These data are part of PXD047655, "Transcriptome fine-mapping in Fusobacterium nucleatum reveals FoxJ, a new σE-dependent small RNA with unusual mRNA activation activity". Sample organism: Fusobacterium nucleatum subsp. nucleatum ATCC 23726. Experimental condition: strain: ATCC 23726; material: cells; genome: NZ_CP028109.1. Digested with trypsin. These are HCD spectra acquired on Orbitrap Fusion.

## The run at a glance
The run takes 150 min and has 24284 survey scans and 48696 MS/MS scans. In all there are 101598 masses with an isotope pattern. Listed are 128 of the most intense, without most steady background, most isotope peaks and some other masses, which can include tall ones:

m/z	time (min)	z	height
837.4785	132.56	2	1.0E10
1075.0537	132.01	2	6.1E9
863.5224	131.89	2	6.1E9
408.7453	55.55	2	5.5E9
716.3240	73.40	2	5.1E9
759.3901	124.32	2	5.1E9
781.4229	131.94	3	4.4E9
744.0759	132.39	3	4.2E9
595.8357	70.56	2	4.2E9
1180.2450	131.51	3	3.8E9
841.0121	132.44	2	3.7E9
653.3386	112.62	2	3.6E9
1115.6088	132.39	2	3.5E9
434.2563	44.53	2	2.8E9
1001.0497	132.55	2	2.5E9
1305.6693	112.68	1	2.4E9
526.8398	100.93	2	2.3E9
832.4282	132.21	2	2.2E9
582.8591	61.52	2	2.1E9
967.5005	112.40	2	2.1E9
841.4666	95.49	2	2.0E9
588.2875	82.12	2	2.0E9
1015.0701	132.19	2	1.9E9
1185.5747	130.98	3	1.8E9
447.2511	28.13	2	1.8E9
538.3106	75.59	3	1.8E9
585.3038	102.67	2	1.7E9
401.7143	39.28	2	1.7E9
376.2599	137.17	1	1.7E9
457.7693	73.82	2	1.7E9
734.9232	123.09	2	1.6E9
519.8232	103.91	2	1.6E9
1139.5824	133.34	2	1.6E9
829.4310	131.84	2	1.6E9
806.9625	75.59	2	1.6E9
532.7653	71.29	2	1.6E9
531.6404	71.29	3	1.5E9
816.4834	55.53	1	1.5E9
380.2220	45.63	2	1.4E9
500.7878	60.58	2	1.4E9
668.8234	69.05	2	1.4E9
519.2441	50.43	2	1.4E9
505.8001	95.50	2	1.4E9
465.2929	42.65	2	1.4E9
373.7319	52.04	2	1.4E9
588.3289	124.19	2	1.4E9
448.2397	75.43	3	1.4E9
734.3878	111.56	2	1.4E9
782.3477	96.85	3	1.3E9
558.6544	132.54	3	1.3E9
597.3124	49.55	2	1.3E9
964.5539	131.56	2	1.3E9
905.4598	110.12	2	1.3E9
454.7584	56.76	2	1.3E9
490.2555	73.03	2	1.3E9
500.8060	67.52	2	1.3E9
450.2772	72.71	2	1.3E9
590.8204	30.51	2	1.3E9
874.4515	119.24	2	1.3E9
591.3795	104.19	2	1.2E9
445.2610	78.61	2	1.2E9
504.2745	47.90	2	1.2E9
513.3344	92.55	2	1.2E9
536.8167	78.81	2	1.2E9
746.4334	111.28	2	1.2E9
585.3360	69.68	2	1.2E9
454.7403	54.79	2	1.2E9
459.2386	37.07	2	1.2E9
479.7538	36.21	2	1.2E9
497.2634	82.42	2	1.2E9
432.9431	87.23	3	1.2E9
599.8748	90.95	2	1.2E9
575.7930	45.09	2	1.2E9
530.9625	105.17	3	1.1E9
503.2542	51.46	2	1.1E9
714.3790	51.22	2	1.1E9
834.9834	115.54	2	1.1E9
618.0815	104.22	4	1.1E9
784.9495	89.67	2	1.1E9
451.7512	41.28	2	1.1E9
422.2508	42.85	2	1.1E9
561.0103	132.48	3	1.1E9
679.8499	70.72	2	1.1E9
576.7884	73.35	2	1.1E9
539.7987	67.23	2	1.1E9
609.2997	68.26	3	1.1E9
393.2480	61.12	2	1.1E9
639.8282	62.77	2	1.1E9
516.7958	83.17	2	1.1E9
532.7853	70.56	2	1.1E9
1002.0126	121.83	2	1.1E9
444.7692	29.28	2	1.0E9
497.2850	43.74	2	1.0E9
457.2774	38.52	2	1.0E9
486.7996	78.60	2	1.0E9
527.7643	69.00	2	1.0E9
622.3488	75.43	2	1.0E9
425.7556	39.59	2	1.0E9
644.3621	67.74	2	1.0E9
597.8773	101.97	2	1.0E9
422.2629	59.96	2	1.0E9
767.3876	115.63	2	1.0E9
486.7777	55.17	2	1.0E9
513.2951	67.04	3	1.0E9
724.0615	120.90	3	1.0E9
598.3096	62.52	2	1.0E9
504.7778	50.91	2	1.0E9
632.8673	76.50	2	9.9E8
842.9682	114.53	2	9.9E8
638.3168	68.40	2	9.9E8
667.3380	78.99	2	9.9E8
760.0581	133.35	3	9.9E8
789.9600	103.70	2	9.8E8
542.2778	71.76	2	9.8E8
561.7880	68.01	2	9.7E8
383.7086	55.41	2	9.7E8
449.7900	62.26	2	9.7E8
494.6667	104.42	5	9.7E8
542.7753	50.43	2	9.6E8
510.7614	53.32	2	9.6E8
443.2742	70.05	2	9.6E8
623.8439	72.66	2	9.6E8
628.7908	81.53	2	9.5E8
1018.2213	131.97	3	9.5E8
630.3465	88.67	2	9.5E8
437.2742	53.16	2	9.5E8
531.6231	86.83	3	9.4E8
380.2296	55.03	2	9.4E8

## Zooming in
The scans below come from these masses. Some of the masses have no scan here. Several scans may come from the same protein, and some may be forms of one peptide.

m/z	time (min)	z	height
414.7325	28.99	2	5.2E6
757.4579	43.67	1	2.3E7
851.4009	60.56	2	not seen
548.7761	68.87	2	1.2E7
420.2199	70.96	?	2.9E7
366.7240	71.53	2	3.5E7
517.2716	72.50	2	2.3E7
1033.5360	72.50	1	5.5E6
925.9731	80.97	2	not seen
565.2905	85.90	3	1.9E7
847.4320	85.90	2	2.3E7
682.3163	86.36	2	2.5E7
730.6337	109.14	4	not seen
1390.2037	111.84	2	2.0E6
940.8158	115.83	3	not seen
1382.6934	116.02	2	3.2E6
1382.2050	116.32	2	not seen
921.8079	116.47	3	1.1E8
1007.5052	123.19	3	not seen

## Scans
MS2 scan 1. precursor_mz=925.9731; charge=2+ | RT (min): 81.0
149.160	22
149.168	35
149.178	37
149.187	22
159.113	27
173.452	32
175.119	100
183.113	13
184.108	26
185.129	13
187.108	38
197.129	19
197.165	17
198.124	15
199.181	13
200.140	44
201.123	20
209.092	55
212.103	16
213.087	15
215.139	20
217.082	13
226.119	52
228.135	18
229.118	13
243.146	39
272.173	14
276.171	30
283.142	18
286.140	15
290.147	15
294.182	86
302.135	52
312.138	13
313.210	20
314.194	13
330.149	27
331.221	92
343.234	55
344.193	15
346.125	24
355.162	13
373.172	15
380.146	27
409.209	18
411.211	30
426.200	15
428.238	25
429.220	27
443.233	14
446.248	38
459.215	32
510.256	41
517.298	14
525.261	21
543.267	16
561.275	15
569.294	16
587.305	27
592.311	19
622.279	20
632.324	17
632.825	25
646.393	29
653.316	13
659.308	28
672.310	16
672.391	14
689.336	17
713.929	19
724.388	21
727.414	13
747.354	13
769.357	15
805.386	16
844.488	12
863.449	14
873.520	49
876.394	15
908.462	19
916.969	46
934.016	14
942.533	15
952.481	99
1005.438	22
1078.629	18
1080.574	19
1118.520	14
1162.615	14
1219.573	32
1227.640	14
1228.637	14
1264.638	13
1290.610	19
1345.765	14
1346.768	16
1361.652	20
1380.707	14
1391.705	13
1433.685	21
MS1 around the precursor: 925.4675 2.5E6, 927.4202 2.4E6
Annotation: 175.119 y1, 331.221 y2, 446.248 y3, 561.275 y4, 689.336 y6, 1264.638 y10, 632.825 y10²⁺, 805.386 y13²⁺, 343.234 b3, 587.305 b5, 863.449 b7, 1162.615 b9, 313.210 y2-H2O, 314.194 y2-NH3, 428.238 y3-H2O, 429.220 y3-NH3, 543.267 y4-H2O, 672.310 y6-NH3, 1361.652 y11-H2O, 569.294 b5-H2O, 916.969 precursor-H2O²⁺, 346.125 int(TED)
ID: KITEDLYWIGAN[+0.9840]DRR
How sure: secure

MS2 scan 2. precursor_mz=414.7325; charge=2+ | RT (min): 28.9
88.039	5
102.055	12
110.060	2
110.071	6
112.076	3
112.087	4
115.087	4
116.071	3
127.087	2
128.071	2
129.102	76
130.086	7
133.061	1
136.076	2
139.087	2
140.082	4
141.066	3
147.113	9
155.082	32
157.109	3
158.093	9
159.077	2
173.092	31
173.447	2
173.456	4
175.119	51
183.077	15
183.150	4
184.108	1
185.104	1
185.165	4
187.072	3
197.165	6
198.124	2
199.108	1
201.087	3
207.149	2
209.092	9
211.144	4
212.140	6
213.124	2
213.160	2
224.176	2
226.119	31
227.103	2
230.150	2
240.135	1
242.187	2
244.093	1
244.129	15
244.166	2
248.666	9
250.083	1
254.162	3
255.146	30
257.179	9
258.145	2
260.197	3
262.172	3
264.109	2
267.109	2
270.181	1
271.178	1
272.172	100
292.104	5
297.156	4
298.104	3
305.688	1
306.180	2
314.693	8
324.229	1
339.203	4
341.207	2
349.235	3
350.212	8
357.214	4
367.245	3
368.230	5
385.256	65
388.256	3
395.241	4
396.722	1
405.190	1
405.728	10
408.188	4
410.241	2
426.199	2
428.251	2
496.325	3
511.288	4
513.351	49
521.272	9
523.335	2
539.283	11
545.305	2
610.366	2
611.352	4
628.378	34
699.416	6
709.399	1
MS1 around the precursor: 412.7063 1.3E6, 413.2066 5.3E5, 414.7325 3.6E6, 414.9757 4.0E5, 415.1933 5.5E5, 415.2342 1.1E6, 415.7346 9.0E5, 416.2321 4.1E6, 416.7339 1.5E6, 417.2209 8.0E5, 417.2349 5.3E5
Annotation: 175.119 y1, 272.172 y2, 385.256 y3, 513.351 y4, 257.179 y4²⁺, 628.378 y5, 314.693 y5²⁺, 699.416 y6, 350.212 y6²⁺, 201.087 b2, 157.109 y1-H2O, 158.093 y1-NH3, 254.162 y2-H2O, 255.146 y2-NH3, 367.245 y3-H2O, 368.230 y3-NH3, 496.325 y4-NH3, 248.666 y4-NH3²⁺, 610.366 y5-H2O, 611.352 y5-NH3, 305.688 y5-H2O²⁺, 306.180 y5-NH3²⁺, 341.207 y6-H2O²⁺, 183.077 b2-H2O, 298.104 b3-H2O, 426.199 b4-H2O, 539.283 b5-H2O, 102.055 a1, 173.092 a2, 405.728 precursor-H2O²⁺, 159.077 int(AD-CO), 183.150 int(LP-CO), 187.072 int(AD), 211.144 int(LP), 242.187 int(KL), 244.129 int(DK), 357.214 int(DKL), 428.251 int(ADKL), 88.039 D immonium, 112.087 R-NH3 immonium
ID: EADKLPR
How sure: secure

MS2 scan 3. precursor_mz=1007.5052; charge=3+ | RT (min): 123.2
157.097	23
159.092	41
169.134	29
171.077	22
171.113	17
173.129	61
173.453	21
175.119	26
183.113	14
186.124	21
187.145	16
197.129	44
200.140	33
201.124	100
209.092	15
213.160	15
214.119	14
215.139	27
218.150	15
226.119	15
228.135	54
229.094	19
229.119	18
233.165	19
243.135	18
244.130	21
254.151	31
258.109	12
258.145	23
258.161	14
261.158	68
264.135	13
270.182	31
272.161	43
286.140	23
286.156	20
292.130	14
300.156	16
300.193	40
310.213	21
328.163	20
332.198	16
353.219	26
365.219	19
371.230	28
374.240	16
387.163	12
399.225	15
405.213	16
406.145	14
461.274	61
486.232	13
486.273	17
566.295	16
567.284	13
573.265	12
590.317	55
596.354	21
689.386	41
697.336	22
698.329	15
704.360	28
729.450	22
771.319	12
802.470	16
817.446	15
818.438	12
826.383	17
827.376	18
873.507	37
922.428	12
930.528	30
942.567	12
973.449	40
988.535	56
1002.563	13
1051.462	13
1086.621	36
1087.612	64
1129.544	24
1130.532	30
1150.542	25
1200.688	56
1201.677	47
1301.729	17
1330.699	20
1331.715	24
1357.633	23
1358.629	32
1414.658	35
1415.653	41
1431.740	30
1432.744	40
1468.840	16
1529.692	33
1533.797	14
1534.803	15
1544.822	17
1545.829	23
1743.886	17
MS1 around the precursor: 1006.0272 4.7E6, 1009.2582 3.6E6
Annotation: 261.158 y2, 374.240 y3, 461.274 y4, 590.317 y5, 689.386 y6, 802.470 y7, 873.507 y8, 988.535 y9, 1087.612 y10, 1200.688 y11, 157.097 b2, 270.182 b3, 371.230 b4, 244.130 y2-NH3, 353.219 b4-H2O, 254.151 int(GLT-H2O), 272.161 int(GLT), 286.140 int(VDA), 300.156 int(DAL), 328.163 int(NNV), 399.225 int(LVDA)
ID: VGLTSSTNNVN[+0.9840]LDEM[+15.9949]DILVDALVESLNK
How sure: outside chance
Lower-ranked matches: VGLTSSTN[+0.9840]NVNLDEM[+15.9949]DILVDALVESLNK, outside chance; VGLTSSTNN[+0.9840]VNLDEM[+15.9949]DILVDALVESLNK, outside chance

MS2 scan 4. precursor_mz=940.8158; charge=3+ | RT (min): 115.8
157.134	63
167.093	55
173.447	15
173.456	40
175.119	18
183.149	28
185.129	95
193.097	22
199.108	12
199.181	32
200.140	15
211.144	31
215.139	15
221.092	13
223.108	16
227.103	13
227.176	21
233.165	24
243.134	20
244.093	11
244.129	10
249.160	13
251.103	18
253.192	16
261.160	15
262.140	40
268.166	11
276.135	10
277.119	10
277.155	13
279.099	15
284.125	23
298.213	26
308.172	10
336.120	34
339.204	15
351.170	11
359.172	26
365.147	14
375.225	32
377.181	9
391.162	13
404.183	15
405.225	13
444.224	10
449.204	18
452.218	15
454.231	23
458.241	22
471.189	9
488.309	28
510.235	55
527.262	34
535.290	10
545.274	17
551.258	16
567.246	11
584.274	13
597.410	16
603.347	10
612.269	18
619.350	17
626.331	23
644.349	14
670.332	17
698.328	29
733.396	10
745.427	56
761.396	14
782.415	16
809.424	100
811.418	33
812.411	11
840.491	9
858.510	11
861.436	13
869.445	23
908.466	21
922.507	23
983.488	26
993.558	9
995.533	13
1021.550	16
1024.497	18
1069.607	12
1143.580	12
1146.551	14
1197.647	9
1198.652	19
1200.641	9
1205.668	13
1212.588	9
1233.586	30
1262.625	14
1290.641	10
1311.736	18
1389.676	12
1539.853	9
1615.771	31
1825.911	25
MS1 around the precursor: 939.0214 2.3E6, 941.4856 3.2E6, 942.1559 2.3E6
Annotation: 262.140 y2, 375.225 y3, 488.309 y4, 619.350 y5, 782.415 y6, 869.445 y7, 983.488 y8, 1146.551 y9, 1233.586 y10, 1389.676 y12, 1615.771 y14, 1825.911 y16, 185.129 b2, 298.213 b3, 995.533 b8, 1205.668 b10, 244.129 y2-H2O, 157.134 a2, 284.125 int(PEG), 365.147 int(SYN), 391.162 int(FEN), 405.225 int(IH[+57.0215]P), 551.258 int(ENIH[+57.0215])
ID: LALFENIH[+57.0215]PIPEGVSYNSYMLLDK
How sure: favoured

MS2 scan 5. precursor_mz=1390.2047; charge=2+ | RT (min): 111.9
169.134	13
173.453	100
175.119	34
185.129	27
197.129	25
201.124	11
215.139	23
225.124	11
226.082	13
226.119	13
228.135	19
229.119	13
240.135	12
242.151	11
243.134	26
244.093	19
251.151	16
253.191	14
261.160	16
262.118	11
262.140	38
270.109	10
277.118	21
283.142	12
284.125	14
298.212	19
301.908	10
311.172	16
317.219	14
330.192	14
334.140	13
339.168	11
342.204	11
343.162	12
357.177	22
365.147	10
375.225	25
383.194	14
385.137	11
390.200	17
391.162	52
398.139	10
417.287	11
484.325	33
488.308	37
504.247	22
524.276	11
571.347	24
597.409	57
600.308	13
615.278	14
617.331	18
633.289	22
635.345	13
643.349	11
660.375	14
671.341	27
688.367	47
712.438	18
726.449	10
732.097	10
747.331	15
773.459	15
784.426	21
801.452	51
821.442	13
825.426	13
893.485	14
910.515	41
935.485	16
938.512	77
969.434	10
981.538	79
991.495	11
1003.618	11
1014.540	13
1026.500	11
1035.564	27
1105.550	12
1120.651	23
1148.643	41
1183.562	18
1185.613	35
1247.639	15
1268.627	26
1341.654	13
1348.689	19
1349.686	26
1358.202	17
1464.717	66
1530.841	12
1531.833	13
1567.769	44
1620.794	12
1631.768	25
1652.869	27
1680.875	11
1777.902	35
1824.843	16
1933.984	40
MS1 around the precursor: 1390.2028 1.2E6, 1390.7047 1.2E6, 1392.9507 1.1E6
Annotation: 262.140 y2, 375.225 y3, 488.308 y4, 635.345 y5, 1631.768 y14, 185.129 b2, 298.212 b3, 688.367 b6, 801.452 b7, 938.512 b8, 1035.564 b9, 1148.643 b10, 1530.841 b14, 571.347 y5-CH4SO, 617.331 y5-H2O, 821.442 y7-CH4SO, 935.485 y8-CH4SO, 1567.769 y14-CH4SO, 1777.902 y16-CH4SO, 671.341 b6-NH3, 784.426 b7-NH3, 660.375 a6, 773.459 a7, 910.515 a8, 1120.651 a10, 1358.202 precursor-CH4SO²⁺, 284.125 int(PEG), 339.168 int(ENI-H2O), 342.204 int(LLD), 357.177 int(ENI), 365.147 int(SYN), 383.194 int(PEGV), 390.200 int(LFE), 391.162 int(FEN), 398.139 int(SYM[+15.9949]), 504.247 int(LFEN), 633.289 int(PEGVSY), 1531.833 b14 isotope
ID: LALFENIHPIPEGVSYNSYM[+15.9949]LLDK
How sure: secure

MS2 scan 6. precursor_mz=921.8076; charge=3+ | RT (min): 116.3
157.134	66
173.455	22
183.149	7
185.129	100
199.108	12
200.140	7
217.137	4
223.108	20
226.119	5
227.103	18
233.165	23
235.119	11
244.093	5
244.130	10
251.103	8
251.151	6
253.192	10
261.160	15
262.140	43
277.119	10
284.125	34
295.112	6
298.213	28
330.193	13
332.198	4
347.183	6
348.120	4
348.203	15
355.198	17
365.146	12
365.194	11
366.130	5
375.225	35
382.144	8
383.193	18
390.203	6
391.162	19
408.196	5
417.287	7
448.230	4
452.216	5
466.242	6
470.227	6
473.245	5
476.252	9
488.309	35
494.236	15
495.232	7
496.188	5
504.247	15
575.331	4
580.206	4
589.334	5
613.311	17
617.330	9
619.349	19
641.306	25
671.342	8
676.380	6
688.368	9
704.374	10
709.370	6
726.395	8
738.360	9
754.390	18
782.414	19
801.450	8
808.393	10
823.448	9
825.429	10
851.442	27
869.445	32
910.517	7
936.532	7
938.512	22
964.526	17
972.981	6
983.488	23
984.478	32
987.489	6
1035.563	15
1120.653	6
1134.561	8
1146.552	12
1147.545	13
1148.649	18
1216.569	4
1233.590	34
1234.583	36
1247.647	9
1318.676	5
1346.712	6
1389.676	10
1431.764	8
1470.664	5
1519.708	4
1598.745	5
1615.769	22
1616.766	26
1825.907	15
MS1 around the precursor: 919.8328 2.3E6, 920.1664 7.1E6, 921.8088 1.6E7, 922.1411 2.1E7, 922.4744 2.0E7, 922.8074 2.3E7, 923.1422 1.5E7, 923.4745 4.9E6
Against scan 5, this peptide measures about 15.99 Da lighter. The peaks in common include scan 5's b6, b7, b8, b9, b10, y2, y3 and y4. Shifted by that mass: that scan's y5 to 619.349, y14 to 1615.769.
Annotation: 262.140 y2, 375.225 y3, 488.309 y4, 619.349 y5, 782.414 y6, 869.445 y7, 983.488 y8, 1146.552 y9, 1233.590 y10, 1389.676 y12, 1615.769 y14, 808.393 y14²⁺, 1825.907 y16, 185.129 b2, 298.213 b3, 688.368 b6, 801.450 b7, 938.512 b8, 1035.563 b9, 1148.649 b10, 1431.764 b13, 244.130 y2-H2O, 383.193 y6-NH3²⁺, 851.442 y7-H2O, 1216.569 y10-NH3, 1598.745 y14-NH3, 972.981 y17-H2O²⁺, 671.342 b6-NH3, 157.134 a2, 910.517 a8, 1120.653 a10, 199.108 int(PE-CO), 223.108 int(SY-CO), 227.103 int(PE), 233.165 int(LF-CO), 235.119 int(HP), 244.093 int(EN), 251.103 int(SY), 251.151 int(IH), 261.160 int(LF), 277.119 int(FE), 284.125 int(PEG), 295.112 int(YM), 332.198 int(ALF), 348.203 int(IHP), 365.146 int(SYN), 365.194 int(NIH), 382.144 int(SYM), 390.203 int(LFE), 391.162 int(FEN), 408.196 int(YML), 470.227 int(PEGVS), 473.245 int(MLLD), 494.236 int(ENIH), 495.232 int(SYML), 496.188 int(NSYM), 504.247 int(LFEN), 1234.583 y10 isotope, 1616.766 y14 isotope
ID: LALFENIHPIPEGVSYNSYMLLDK
How sure: secure

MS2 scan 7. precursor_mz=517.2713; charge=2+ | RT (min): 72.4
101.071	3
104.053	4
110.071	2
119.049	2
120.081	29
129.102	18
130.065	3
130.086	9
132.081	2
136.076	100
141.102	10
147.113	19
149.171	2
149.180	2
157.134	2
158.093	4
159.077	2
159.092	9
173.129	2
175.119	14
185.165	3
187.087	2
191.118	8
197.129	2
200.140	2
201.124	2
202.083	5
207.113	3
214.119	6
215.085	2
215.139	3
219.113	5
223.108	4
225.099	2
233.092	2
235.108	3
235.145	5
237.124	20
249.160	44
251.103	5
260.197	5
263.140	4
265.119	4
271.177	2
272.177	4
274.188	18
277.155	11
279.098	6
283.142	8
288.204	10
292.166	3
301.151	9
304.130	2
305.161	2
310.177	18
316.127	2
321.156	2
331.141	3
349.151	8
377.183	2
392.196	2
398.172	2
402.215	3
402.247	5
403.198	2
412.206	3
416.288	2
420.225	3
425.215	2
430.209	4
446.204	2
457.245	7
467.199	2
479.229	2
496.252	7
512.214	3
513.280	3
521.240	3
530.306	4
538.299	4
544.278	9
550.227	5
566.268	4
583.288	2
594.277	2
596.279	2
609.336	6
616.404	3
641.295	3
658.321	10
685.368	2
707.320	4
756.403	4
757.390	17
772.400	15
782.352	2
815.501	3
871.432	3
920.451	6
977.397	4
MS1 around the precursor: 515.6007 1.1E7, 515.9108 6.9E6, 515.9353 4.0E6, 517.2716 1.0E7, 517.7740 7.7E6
Annotation: 147.113 y1, 310.177 y2, 457.245 y3, 544.278 y4, 658.321 y5, 757.390 y6, 920.451 y7, 277.155 b2, 129.102 y1-H2O, 130.086 y1-NH3, 292.166 y2-H2O, 641.295 y5-NH3, 249.160 a2, 202.083 int(NS), 207.113 int(SF-CO), 214.119 int(VN), 235.108 int(SF), 235.145 int(YV-CO), 263.140 int(YV), 283.142 int(VNS-H2O), 301.151 int(VNS), 331.141 int(NSF-H2O), 349.151 int(NSF), 377.183 int(YVN), 398.172 int(SFY), 512.214 int(NSFY), 120.081 F immonium, 136.076 Y immonium
ID: LYVNSFYK
How sure: secure

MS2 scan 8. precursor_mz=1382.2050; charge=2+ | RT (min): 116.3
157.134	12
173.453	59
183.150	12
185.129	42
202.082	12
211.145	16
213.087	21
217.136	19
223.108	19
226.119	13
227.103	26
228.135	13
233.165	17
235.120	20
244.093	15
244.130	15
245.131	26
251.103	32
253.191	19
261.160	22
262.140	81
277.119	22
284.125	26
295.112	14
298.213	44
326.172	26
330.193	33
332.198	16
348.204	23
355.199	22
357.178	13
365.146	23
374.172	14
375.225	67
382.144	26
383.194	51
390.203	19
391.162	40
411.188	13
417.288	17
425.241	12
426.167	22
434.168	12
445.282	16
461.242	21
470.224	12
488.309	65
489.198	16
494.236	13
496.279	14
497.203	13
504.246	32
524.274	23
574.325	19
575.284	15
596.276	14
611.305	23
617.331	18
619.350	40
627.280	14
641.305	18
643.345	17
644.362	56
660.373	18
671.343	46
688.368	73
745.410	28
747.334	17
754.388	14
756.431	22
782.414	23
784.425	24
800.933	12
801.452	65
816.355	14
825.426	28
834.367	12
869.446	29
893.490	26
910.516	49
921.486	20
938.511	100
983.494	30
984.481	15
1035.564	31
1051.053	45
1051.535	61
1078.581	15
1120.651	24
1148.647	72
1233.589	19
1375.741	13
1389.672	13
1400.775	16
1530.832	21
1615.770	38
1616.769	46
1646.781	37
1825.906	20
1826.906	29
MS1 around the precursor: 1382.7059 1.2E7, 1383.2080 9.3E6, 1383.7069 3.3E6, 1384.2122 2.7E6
Same neutral mass as scan 6, in a different charge state and at about the same time. The peaks in common include that scan's y5, y6, y7, y8, y10, y12, y14 and y16.
Annotation: 262.140 y2, 375.225 y3, 488.309 y4, 619.350 y5, 782.414 y6, 869.446 y7, 983.494 y8, 1233.589 y10, 1389.672 y12, 1615.770 y14, 1825.906 y16, 185.129 b2, 298.213 b3, 445.282 b4, 574.325 b5, 688.368 b6, 801.452 b7, 938.511 b8, 1035.564 b9, 1148.647 b10, 1530.832 b14, 244.130 y2-H2O, 671.343 b6-NH3, 784.425 b7-NH3, 921.486 b8-NH3, 157.134 a2, 417.288 a4, 660.373 a6, 910.516 a8, 1120.651 a10, 284.125 int(PEG), 332.198 int(ALF), 348.204 int(IHP), 357.178 int(ENI), 365.146 int(SYN), 382.144 int(SYM), 383.194 int(PEGV), 390.203 int(LFE), 391.162 int(FEN), 461.242 int(ALFE), 470.224 int(PEGVS), 494.236 int(ENIH), 504.246 int(LFEN), 1616.769 y14 isotope, 1826.906 y16 isotope
ID: LALFENIHPIPEGVSYNSYMLLDK
How sure: secure

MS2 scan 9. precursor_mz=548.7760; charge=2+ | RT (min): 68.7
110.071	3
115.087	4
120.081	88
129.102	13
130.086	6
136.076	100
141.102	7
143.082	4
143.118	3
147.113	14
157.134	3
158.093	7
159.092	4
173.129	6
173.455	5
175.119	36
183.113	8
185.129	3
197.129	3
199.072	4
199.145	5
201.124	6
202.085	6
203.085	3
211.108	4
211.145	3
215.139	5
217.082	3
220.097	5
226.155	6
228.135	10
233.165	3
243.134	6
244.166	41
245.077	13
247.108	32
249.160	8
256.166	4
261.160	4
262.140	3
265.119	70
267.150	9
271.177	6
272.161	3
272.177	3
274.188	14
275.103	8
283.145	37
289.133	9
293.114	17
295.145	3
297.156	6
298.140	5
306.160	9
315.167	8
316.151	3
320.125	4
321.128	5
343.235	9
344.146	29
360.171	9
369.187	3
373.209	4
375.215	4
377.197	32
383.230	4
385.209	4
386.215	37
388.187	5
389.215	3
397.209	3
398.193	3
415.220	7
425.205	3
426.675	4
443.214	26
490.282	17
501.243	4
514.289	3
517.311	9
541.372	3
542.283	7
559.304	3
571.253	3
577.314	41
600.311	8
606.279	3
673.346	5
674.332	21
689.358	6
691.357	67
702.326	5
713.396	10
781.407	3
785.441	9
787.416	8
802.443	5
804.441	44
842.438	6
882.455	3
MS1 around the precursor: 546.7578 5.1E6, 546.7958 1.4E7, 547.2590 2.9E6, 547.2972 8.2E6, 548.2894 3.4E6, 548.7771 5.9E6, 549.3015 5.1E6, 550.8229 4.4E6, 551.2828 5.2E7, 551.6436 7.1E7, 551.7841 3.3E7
Annotation: 175.119 y1, 306.160 y2, 377.197 y3, 490.282 y4, 577.314 y5, 691.357 y6, 804.441 y7, 293.114 b2, 158.093 y1-NH3, 289.133 y2-NH3, 360.171 y3-NH3, 559.304 y5-H2O, 673.346 y6-H2O, 674.332 y6-NH3, 787.416 y7-NH3, 275.103 b2-H2O, 388.187 b3-H2O, 265.119 a2, 157.134 int(IA-CO), 173.129 int(SI-CO), 183.113 int(SI-H2O), 185.129 int(IA), 201.124 int(SI), 202.085 int(NS), 203.085 int(AM), 228.135 int(LN), 272.161 int(SIA), 297.156 int(LNS-H2O), 315.167 int(LNS), 136.076 Y immonium
ID: EYLNSIAMR
How sure: secure
Looks chimeric with: AALELVDPNR, charge 2, m/z 549.30; its peaks: 143.082 b2, 256.166 b3, 385.209 b4, 386.215 y3, 501.243 y4, 600.311 y5, 713.396 y6, 842.438 y7

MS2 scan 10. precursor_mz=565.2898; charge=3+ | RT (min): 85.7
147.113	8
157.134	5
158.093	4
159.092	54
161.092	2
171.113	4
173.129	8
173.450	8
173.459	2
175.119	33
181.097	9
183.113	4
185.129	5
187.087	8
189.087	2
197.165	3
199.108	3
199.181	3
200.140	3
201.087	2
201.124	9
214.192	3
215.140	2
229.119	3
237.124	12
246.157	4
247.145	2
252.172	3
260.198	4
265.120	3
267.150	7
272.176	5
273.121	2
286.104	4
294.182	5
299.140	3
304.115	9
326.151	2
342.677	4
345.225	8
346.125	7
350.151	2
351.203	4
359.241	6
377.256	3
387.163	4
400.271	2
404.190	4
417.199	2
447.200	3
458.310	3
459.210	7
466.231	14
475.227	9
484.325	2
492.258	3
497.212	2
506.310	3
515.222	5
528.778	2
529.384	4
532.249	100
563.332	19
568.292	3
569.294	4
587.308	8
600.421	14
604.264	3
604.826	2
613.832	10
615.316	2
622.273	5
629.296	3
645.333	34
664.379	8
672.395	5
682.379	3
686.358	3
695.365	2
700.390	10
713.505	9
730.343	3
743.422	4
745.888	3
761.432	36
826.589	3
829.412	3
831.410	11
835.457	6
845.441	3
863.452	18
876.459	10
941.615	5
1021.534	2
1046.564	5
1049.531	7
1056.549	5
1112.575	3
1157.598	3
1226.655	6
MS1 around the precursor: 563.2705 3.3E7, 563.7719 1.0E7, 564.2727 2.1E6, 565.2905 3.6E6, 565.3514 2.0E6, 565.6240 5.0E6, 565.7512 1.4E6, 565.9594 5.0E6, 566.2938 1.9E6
Compared with scan 1, the neutral mass is about 157.08 Da lighter. Shared peaks include scan 1's b5, b7 and y1. Shifted by that mass: scan 1's y4 to 404.190 (y3 here), y6 to 532.249 (y5 here).
Annotation: 175.119 y1, 404.190 y3, 475.227 y4, 532.249 y5, 645.333 y6, 831.410 y7, 587.308 b5, 700.390 b6, 863.452 b7, 1049.531 b8, 158.093 y1-NH3, 273.121 y2-NH3, 387.163 y3-NH3, 515.222 y5-NH3, 569.294 b5-H2O, 682.379 b6-H2O, 845.441 b7-H2O, 214.192 a2, 672.395 a6, 835.457 a7, 1021.534 a8, 171.113 int(IG), 201.124 int(DL-CO), 215.140 int(IT), 229.119 int(DL), 346.125 int(TED), 350.151 int(YW), 459.210 int(ITED), 159.092 W immonium
ID: KITEDLYWIGANDR
How sure: secure

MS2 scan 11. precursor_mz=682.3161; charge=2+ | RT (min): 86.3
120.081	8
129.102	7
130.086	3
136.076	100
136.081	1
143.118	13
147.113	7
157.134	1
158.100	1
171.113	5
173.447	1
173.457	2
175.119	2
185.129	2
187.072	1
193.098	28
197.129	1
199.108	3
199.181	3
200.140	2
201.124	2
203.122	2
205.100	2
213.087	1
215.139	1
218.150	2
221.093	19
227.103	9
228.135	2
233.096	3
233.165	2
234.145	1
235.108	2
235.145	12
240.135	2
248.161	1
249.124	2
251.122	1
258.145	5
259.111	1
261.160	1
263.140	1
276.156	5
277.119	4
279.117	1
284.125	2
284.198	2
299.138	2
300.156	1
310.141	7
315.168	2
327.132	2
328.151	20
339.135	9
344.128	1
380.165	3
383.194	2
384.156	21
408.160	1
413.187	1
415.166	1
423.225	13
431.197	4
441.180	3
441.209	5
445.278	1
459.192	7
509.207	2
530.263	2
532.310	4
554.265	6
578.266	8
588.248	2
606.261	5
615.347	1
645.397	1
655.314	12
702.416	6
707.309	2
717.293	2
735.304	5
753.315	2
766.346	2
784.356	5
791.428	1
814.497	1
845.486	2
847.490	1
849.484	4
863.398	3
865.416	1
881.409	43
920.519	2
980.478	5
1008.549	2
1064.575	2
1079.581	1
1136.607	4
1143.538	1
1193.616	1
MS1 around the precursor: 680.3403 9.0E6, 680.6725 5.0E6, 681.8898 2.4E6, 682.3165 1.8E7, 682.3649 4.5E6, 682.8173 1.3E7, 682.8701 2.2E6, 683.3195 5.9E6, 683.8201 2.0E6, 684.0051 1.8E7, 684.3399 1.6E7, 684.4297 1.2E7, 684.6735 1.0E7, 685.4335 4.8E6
Annotation: 147.113 y1, 276.156 y2, 423.225 y3, 554.265 y4, 655.314 y5, 784.356 y6, 881.409 y7, 441.209 y7²⁺, 980.478 y8, 1143.538 y9, 221.093 b2, 384.156 b3, 129.102 y1-H2O, 130.086 y1-NH3, 258.145 y2-H2O, 766.346 y6-H2O, 863.398 y7-H2O, 193.098 a2, 197.129 int(VP), 199.108 int(PE-CO), 205.100 int(TM-CO), 227.103 int(PE), 233.096 int(TM), 235.145 int(YV-CO), 249.124 int(FE-CO), 251.122 int(MF-CO), 263.140 int(YV), 277.119 int(FE), 279.117 int(MF), 310.141 int(PET-H2O), 328.151 int(PET), 380.165 int(TMF), 408.160 int(MFE), 459.192 int(PETM), 509.207 int(ETMF), 606.261 int(PETMF), 735.304 int(PETMFE), 120.081 F immonium, 136.076 Y immonium
ID: GYYVPETMFEK
How sure: secure
Looks chimeric with: IIGAYTLTQNLR, charge 2, m/z 681.89; its peaks: 175.119 y1, 284.198 b3, 845.486 y7, 1008.549 y8, 1079.581 y9, 1136.607 y10

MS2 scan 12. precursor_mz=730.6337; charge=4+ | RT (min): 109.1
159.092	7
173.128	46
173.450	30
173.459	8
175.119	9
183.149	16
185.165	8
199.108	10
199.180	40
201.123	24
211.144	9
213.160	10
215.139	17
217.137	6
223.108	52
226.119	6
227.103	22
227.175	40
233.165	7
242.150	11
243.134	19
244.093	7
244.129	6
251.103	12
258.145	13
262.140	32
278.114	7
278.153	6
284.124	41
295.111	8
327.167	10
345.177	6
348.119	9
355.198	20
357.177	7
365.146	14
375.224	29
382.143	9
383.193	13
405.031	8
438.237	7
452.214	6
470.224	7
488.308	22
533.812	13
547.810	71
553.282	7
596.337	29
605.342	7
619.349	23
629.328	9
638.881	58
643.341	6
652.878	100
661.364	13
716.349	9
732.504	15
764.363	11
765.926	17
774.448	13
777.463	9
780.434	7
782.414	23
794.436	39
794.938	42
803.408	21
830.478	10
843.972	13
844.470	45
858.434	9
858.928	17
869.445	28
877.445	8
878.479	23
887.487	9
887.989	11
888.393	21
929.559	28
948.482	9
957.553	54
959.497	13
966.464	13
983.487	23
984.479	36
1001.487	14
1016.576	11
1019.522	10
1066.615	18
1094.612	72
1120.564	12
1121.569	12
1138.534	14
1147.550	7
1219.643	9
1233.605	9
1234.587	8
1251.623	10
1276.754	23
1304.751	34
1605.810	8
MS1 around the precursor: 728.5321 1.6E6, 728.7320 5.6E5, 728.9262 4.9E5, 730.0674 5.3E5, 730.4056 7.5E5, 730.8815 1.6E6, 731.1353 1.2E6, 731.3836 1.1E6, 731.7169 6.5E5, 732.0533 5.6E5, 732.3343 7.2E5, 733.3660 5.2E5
Compared with scan 6, this peptide measures about 156.10 Da heavier. The peaks in common include that scan's y2, y3, y4, y5, y6, y7 and y8. Shifted by that mass: scan 6's b6 to 844.470 (b7 here), b7 to 957.553 (b8 here), b8 to 1094.612 (b9 here), b10 to 1304.751 (b11 here).
Annotation: 262.140 y2, 375.224 y3, 488.308 y4, 619.349 y5, 782.414 y6, 869.445 y7, 983.487 y8, 844.470 b7, 957.553 b8, 1094.612 b9, 547.810 b9²⁺, 596.337 b10²⁺, 1304.751 b11, 652.878 b11²⁺, 765.926 b13²⁺, 794.436 b14²⁺, 843.972 b15²⁺, 887.487 b16²⁺, 244.129 y2-H2O, 383.193 y6-NH3²⁺, 966.464 y8-NH3, 878.479 b16-H2O²⁺, 929.559 a8, 1066.615 a9, 1276.754 a11, 284.124 int(PEG), 357.177 int(ENI), 365.146 int(SYN), 382.143 int(SYM), 470.224 int(PEGVS), 794.938 b14²⁺ isotope, 887.989 b16²⁺ isotope
ID: RLALFENIHPIPEGVSYNSYMLLDK
How sure: secure

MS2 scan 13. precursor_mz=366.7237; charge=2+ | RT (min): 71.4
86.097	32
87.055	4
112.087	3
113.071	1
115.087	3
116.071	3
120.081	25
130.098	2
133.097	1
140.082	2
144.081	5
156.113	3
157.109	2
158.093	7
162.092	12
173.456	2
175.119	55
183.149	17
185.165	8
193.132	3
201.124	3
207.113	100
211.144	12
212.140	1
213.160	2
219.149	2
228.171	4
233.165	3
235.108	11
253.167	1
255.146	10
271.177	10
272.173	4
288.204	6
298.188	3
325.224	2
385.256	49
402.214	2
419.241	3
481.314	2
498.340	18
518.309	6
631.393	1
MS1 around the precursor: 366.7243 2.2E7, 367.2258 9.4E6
Annotation: nothing assigned
ID: none found

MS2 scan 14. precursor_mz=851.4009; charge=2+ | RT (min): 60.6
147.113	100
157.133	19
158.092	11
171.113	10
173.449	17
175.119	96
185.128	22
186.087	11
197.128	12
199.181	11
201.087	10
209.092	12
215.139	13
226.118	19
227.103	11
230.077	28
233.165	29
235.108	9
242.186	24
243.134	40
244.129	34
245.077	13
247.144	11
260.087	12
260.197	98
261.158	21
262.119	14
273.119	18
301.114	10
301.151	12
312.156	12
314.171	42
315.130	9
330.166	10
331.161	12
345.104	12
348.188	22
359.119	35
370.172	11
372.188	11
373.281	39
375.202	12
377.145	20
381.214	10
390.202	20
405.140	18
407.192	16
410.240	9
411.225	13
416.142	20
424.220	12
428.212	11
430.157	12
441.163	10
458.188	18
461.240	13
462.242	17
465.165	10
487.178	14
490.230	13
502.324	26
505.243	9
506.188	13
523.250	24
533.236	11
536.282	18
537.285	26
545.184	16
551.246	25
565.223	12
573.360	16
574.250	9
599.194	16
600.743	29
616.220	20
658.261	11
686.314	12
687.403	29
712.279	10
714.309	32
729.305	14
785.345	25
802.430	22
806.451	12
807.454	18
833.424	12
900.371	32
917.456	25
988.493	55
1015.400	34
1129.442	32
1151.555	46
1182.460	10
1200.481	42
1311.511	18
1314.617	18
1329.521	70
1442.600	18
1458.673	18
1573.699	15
Annotation: 147.113 y1, 260.197 y2, 373.281 y3, 502.324 y4, 573.360 y5, 687.403 y6, 802.430 y7, 917.456 y8, 988.493 y9, 1151.555 y10, 1314.617 y11, 1458.673 y13, 1573.699 y14, 244.129 b2, 301.151 b3, 551.246 b5, 714.309 b6, 785.345 b7, 900.371 b8, 1015.400 b9, 1129.442 b10, 565.223 b10²⁺, 1200.481 b11, 600.743 b11²⁺, 1329.521 b12, 1442.600 b13, 242.186 y2-H2O, 226.118 b2-H2O, 227.103 b2-NH3, 370.172 b4-H2O, 533.236 b5-H2O, 1182.460 b11-H2O, 1311.511 b12-H2O, 523.250 a5, 686.314 a6, 158.092 int(NA-CO), 186.087 int(NA), 201.087 int(AE), 215.139 int(EI-CO), 230.077 int(DN), 235.108 int(YA), 243.134 int(EI), 260.087 int(DGS), 301.114 int(DNA), 314.171 int(AEI), 315.130 int(NAE), 345.104 int(DDN), 416.142 int(ADDN), 428.212 int(NAEI), 430.157 int(DNAE), 465.165 int(YADD)
ID: KDGSYYADDNAEILK
How sure: secure

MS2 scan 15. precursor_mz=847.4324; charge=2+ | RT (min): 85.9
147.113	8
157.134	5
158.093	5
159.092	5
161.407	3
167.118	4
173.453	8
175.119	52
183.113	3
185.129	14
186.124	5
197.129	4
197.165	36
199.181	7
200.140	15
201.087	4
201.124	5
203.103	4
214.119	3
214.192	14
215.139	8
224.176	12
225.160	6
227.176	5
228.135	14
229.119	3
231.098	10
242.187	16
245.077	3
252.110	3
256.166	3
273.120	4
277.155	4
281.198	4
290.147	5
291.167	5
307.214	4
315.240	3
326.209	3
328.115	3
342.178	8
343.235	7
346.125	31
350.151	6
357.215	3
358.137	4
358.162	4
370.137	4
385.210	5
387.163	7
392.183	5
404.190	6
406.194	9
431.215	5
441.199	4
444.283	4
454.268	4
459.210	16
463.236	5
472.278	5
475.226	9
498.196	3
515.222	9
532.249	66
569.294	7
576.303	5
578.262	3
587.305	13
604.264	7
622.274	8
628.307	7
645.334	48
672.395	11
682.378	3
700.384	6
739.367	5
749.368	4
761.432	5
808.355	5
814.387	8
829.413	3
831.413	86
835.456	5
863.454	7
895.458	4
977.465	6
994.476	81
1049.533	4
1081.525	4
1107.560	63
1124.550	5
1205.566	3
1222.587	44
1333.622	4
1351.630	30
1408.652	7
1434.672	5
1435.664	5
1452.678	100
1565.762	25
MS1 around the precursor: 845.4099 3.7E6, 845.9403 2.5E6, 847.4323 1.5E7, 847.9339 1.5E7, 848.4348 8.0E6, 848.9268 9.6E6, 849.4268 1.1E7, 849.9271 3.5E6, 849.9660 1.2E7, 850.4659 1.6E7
The same neutral mass as scan 10, in a different charge state and at about the same time. Recurring here: that scan's b7, b8, y1, y3, y4, y5, y6 and y7.
Annotation: 175.119 y1, 290.147 y2, 404.190 y3, 475.226 y4, 532.249 y5, 645.334 y6, 831.413 y7, 994.476 y8, 1107.560 y9, 1222.587 y10, 1351.630 y11, 1452.678 y12, 1565.762 y13, 242.187 b2, 343.235 b3, 472.278 b4, 587.305 b5, 700.384 b6, 863.454 b7, 1049.533 b8, 158.093 y1-NH3, 273.120 y2-NH3, 387.163 y3-NH3, 515.222 y5-NH3, 628.307 y6-NH3, 814.387 y7-NH3, 1205.566 y10-NH3, 1333.622 y11-H2O, 1434.672 y12-H2O, 1435.664 y12-NH3, 224.176 b2-H2O, 225.160 b2-NH3, 326.209 b3-NH3, 454.268 b4-H2O, 569.294 b5-H2O, 682.378 b6-H2O, 214.192 a2, 315.240 a3, 444.283 a4, 672.395 a6, 835.456 a7, 197.129 int(IT-H2O), 201.124 int(DL-CO), 203.103 int(TE-CO), 215.139 int(IT), 229.119 int(DL), 231.098 int(TE), 245.077 int(ED), 277.155 int(LY), 328.115 int(TED-H2O), 346.125 int(TED), 350.151 int(YW), 358.137 int(GAND), 358.162 int(EDL), 392.183 int(DLY), 459.210 int(ITED), 463.236 int(LYW), 578.262 int(DLYW), 159.092 W immonium
ID: KITEDLYWIGANDR
How sure: secure

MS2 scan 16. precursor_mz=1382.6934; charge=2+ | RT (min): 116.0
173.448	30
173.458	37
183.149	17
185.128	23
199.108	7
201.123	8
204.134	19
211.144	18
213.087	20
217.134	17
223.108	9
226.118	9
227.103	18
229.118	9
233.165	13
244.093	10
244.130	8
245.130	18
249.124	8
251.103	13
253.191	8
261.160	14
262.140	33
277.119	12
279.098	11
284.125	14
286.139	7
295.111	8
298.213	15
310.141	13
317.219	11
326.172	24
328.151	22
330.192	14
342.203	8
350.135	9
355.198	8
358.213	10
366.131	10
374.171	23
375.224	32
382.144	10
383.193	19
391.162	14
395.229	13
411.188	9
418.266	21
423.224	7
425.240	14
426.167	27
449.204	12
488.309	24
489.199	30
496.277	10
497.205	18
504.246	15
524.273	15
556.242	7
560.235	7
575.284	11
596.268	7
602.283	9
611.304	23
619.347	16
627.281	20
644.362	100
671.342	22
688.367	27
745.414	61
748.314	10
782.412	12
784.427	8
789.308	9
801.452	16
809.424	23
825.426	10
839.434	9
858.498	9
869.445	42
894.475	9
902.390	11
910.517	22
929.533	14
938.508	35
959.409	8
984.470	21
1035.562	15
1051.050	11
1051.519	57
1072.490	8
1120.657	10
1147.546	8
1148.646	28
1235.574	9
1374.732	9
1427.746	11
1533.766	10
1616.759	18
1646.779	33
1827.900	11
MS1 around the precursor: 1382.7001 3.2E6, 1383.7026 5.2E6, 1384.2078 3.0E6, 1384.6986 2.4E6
Relative to scan 6, this peptide measures about 0.97 Da heavier. Shared peaks include scan 6's b9, b10, y2, y3, y4, y5, y6 and y7. Moved by the same mass: scan 6's y8 to 984.470, y14 to 1616.759.
Annotation: 262.140 y2, 375.224 y3, 488.309 y4, 619.347 y5, 782.412 y6, 869.445 y7, 984.470 y8, 1616.759 y14, 185.128 b2, 298.213 b3, 688.367 b6, 801.452 b7, 938.508 b8, 1035.562 b9, 1148.646 b10, 1374.732 b12, 244.130 y2-H2O, 671.342 b6-NH3, 784.427 b7-NH3, 910.517 a8, 1120.657 a10, 284.125 int(PEG), 286.139 int(EGV), 342.203 int(LLD), 358.213 int(MLL), 366.131 int(SYN[+0.9840]), 382.144 int(SYM), 383.193 int(PEGV), 391.162 int(FEN), 504.246 int(LFEN)
ID: LALFENIHPIPEGVSYN[+0.9840]SYMLLDK
How sure: secure

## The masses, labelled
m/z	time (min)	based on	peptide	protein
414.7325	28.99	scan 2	EADKLPR	Alpha-2-macroglobulin family protein (D5RAI8)
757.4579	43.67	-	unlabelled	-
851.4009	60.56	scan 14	KDGSYYADDNAEILK	Alpha-2-macroglobulin family protein (D5RAI8)
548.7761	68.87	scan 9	EYLNSIAMR	Alpha-2-macroglobulin family protein (D5RAI8)
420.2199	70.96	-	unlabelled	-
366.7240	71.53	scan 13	unlabelled	-
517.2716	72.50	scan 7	LYVNSFYK	Alpha-2-macroglobulin family protein (D5RAI8)
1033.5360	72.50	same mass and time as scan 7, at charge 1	LYVNSFYK	Alpha-2-macroglobulin family protein (D5RAI8)
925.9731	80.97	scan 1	KITEDLYWIGAN[+0.9840]DRR	Metallo-beta-lactamase domain protein (D5RDA1)
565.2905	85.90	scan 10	KITEDLYWIGANDR	Metallo-beta-lactamase domain protein (D5RDA1)
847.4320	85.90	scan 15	KITEDLYWIGANDR	Metallo-beta-lactamase domain protein (D5RDA1)
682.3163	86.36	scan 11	GYYVPETMFEK	Alpha-2-macroglobulin family protein (D5RAI8)
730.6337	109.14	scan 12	RLALFENIHPIPEGVSYNSYMLLDK	Metallo-beta-lactamase domain protein (D5RDA1)
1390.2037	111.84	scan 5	LALFENIHPIPEGVSYNSYM[+15.9949]LLDK	Metallo-beta-lactamase domain protein (D5RDA1)
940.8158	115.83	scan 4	LALFENIH[+57.0215]PIPEGVSYNSYMLLDK (uncertain)	Metallo-beta-lactamase domain protein (D5RDA1), if the peptide is right
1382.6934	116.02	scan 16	LALFENIHPIPEGVSYN[+0.9840]SYMLLDK	Metallo-beta-lactamase domain protein (D5RDA1)
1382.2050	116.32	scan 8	LALFENIHPIPEGVSYNSYMLLDK	Metallo-beta-lactamase domain protein (D5RDA1)
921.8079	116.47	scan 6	LALFENIHPIPEGVSYNSYMLLDK	Metallo-beta-lactamase domain protein (D5RDA1)
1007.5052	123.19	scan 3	VGLTSSTNNVN[+0.9840]LDEM[+15.9949]DILVDALVESLNK (uncertain)	a variant or close relative of Metallo-beta-lactamase domain protein (D5RDA1)

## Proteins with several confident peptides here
- Scans 1, 3, 5, 6, 8, 10, 12, 15 and 16: 5 peptides of Metallo-beta-lactamase domain protein (HMPREF0397_1186, D5RDA1) or of its close relatives. Scan 4 may belong here too.
- Scans 2, 7, 9, 11 and 14: 5 peptides of Alpha-2-macroglobulin family protein (HMPREF0397_0223, D5RAI8). These scans cover residues 1241-1251, 1254-1262, 1320-1326, 1331-1345 and 1441-1448 of its 1618 residues.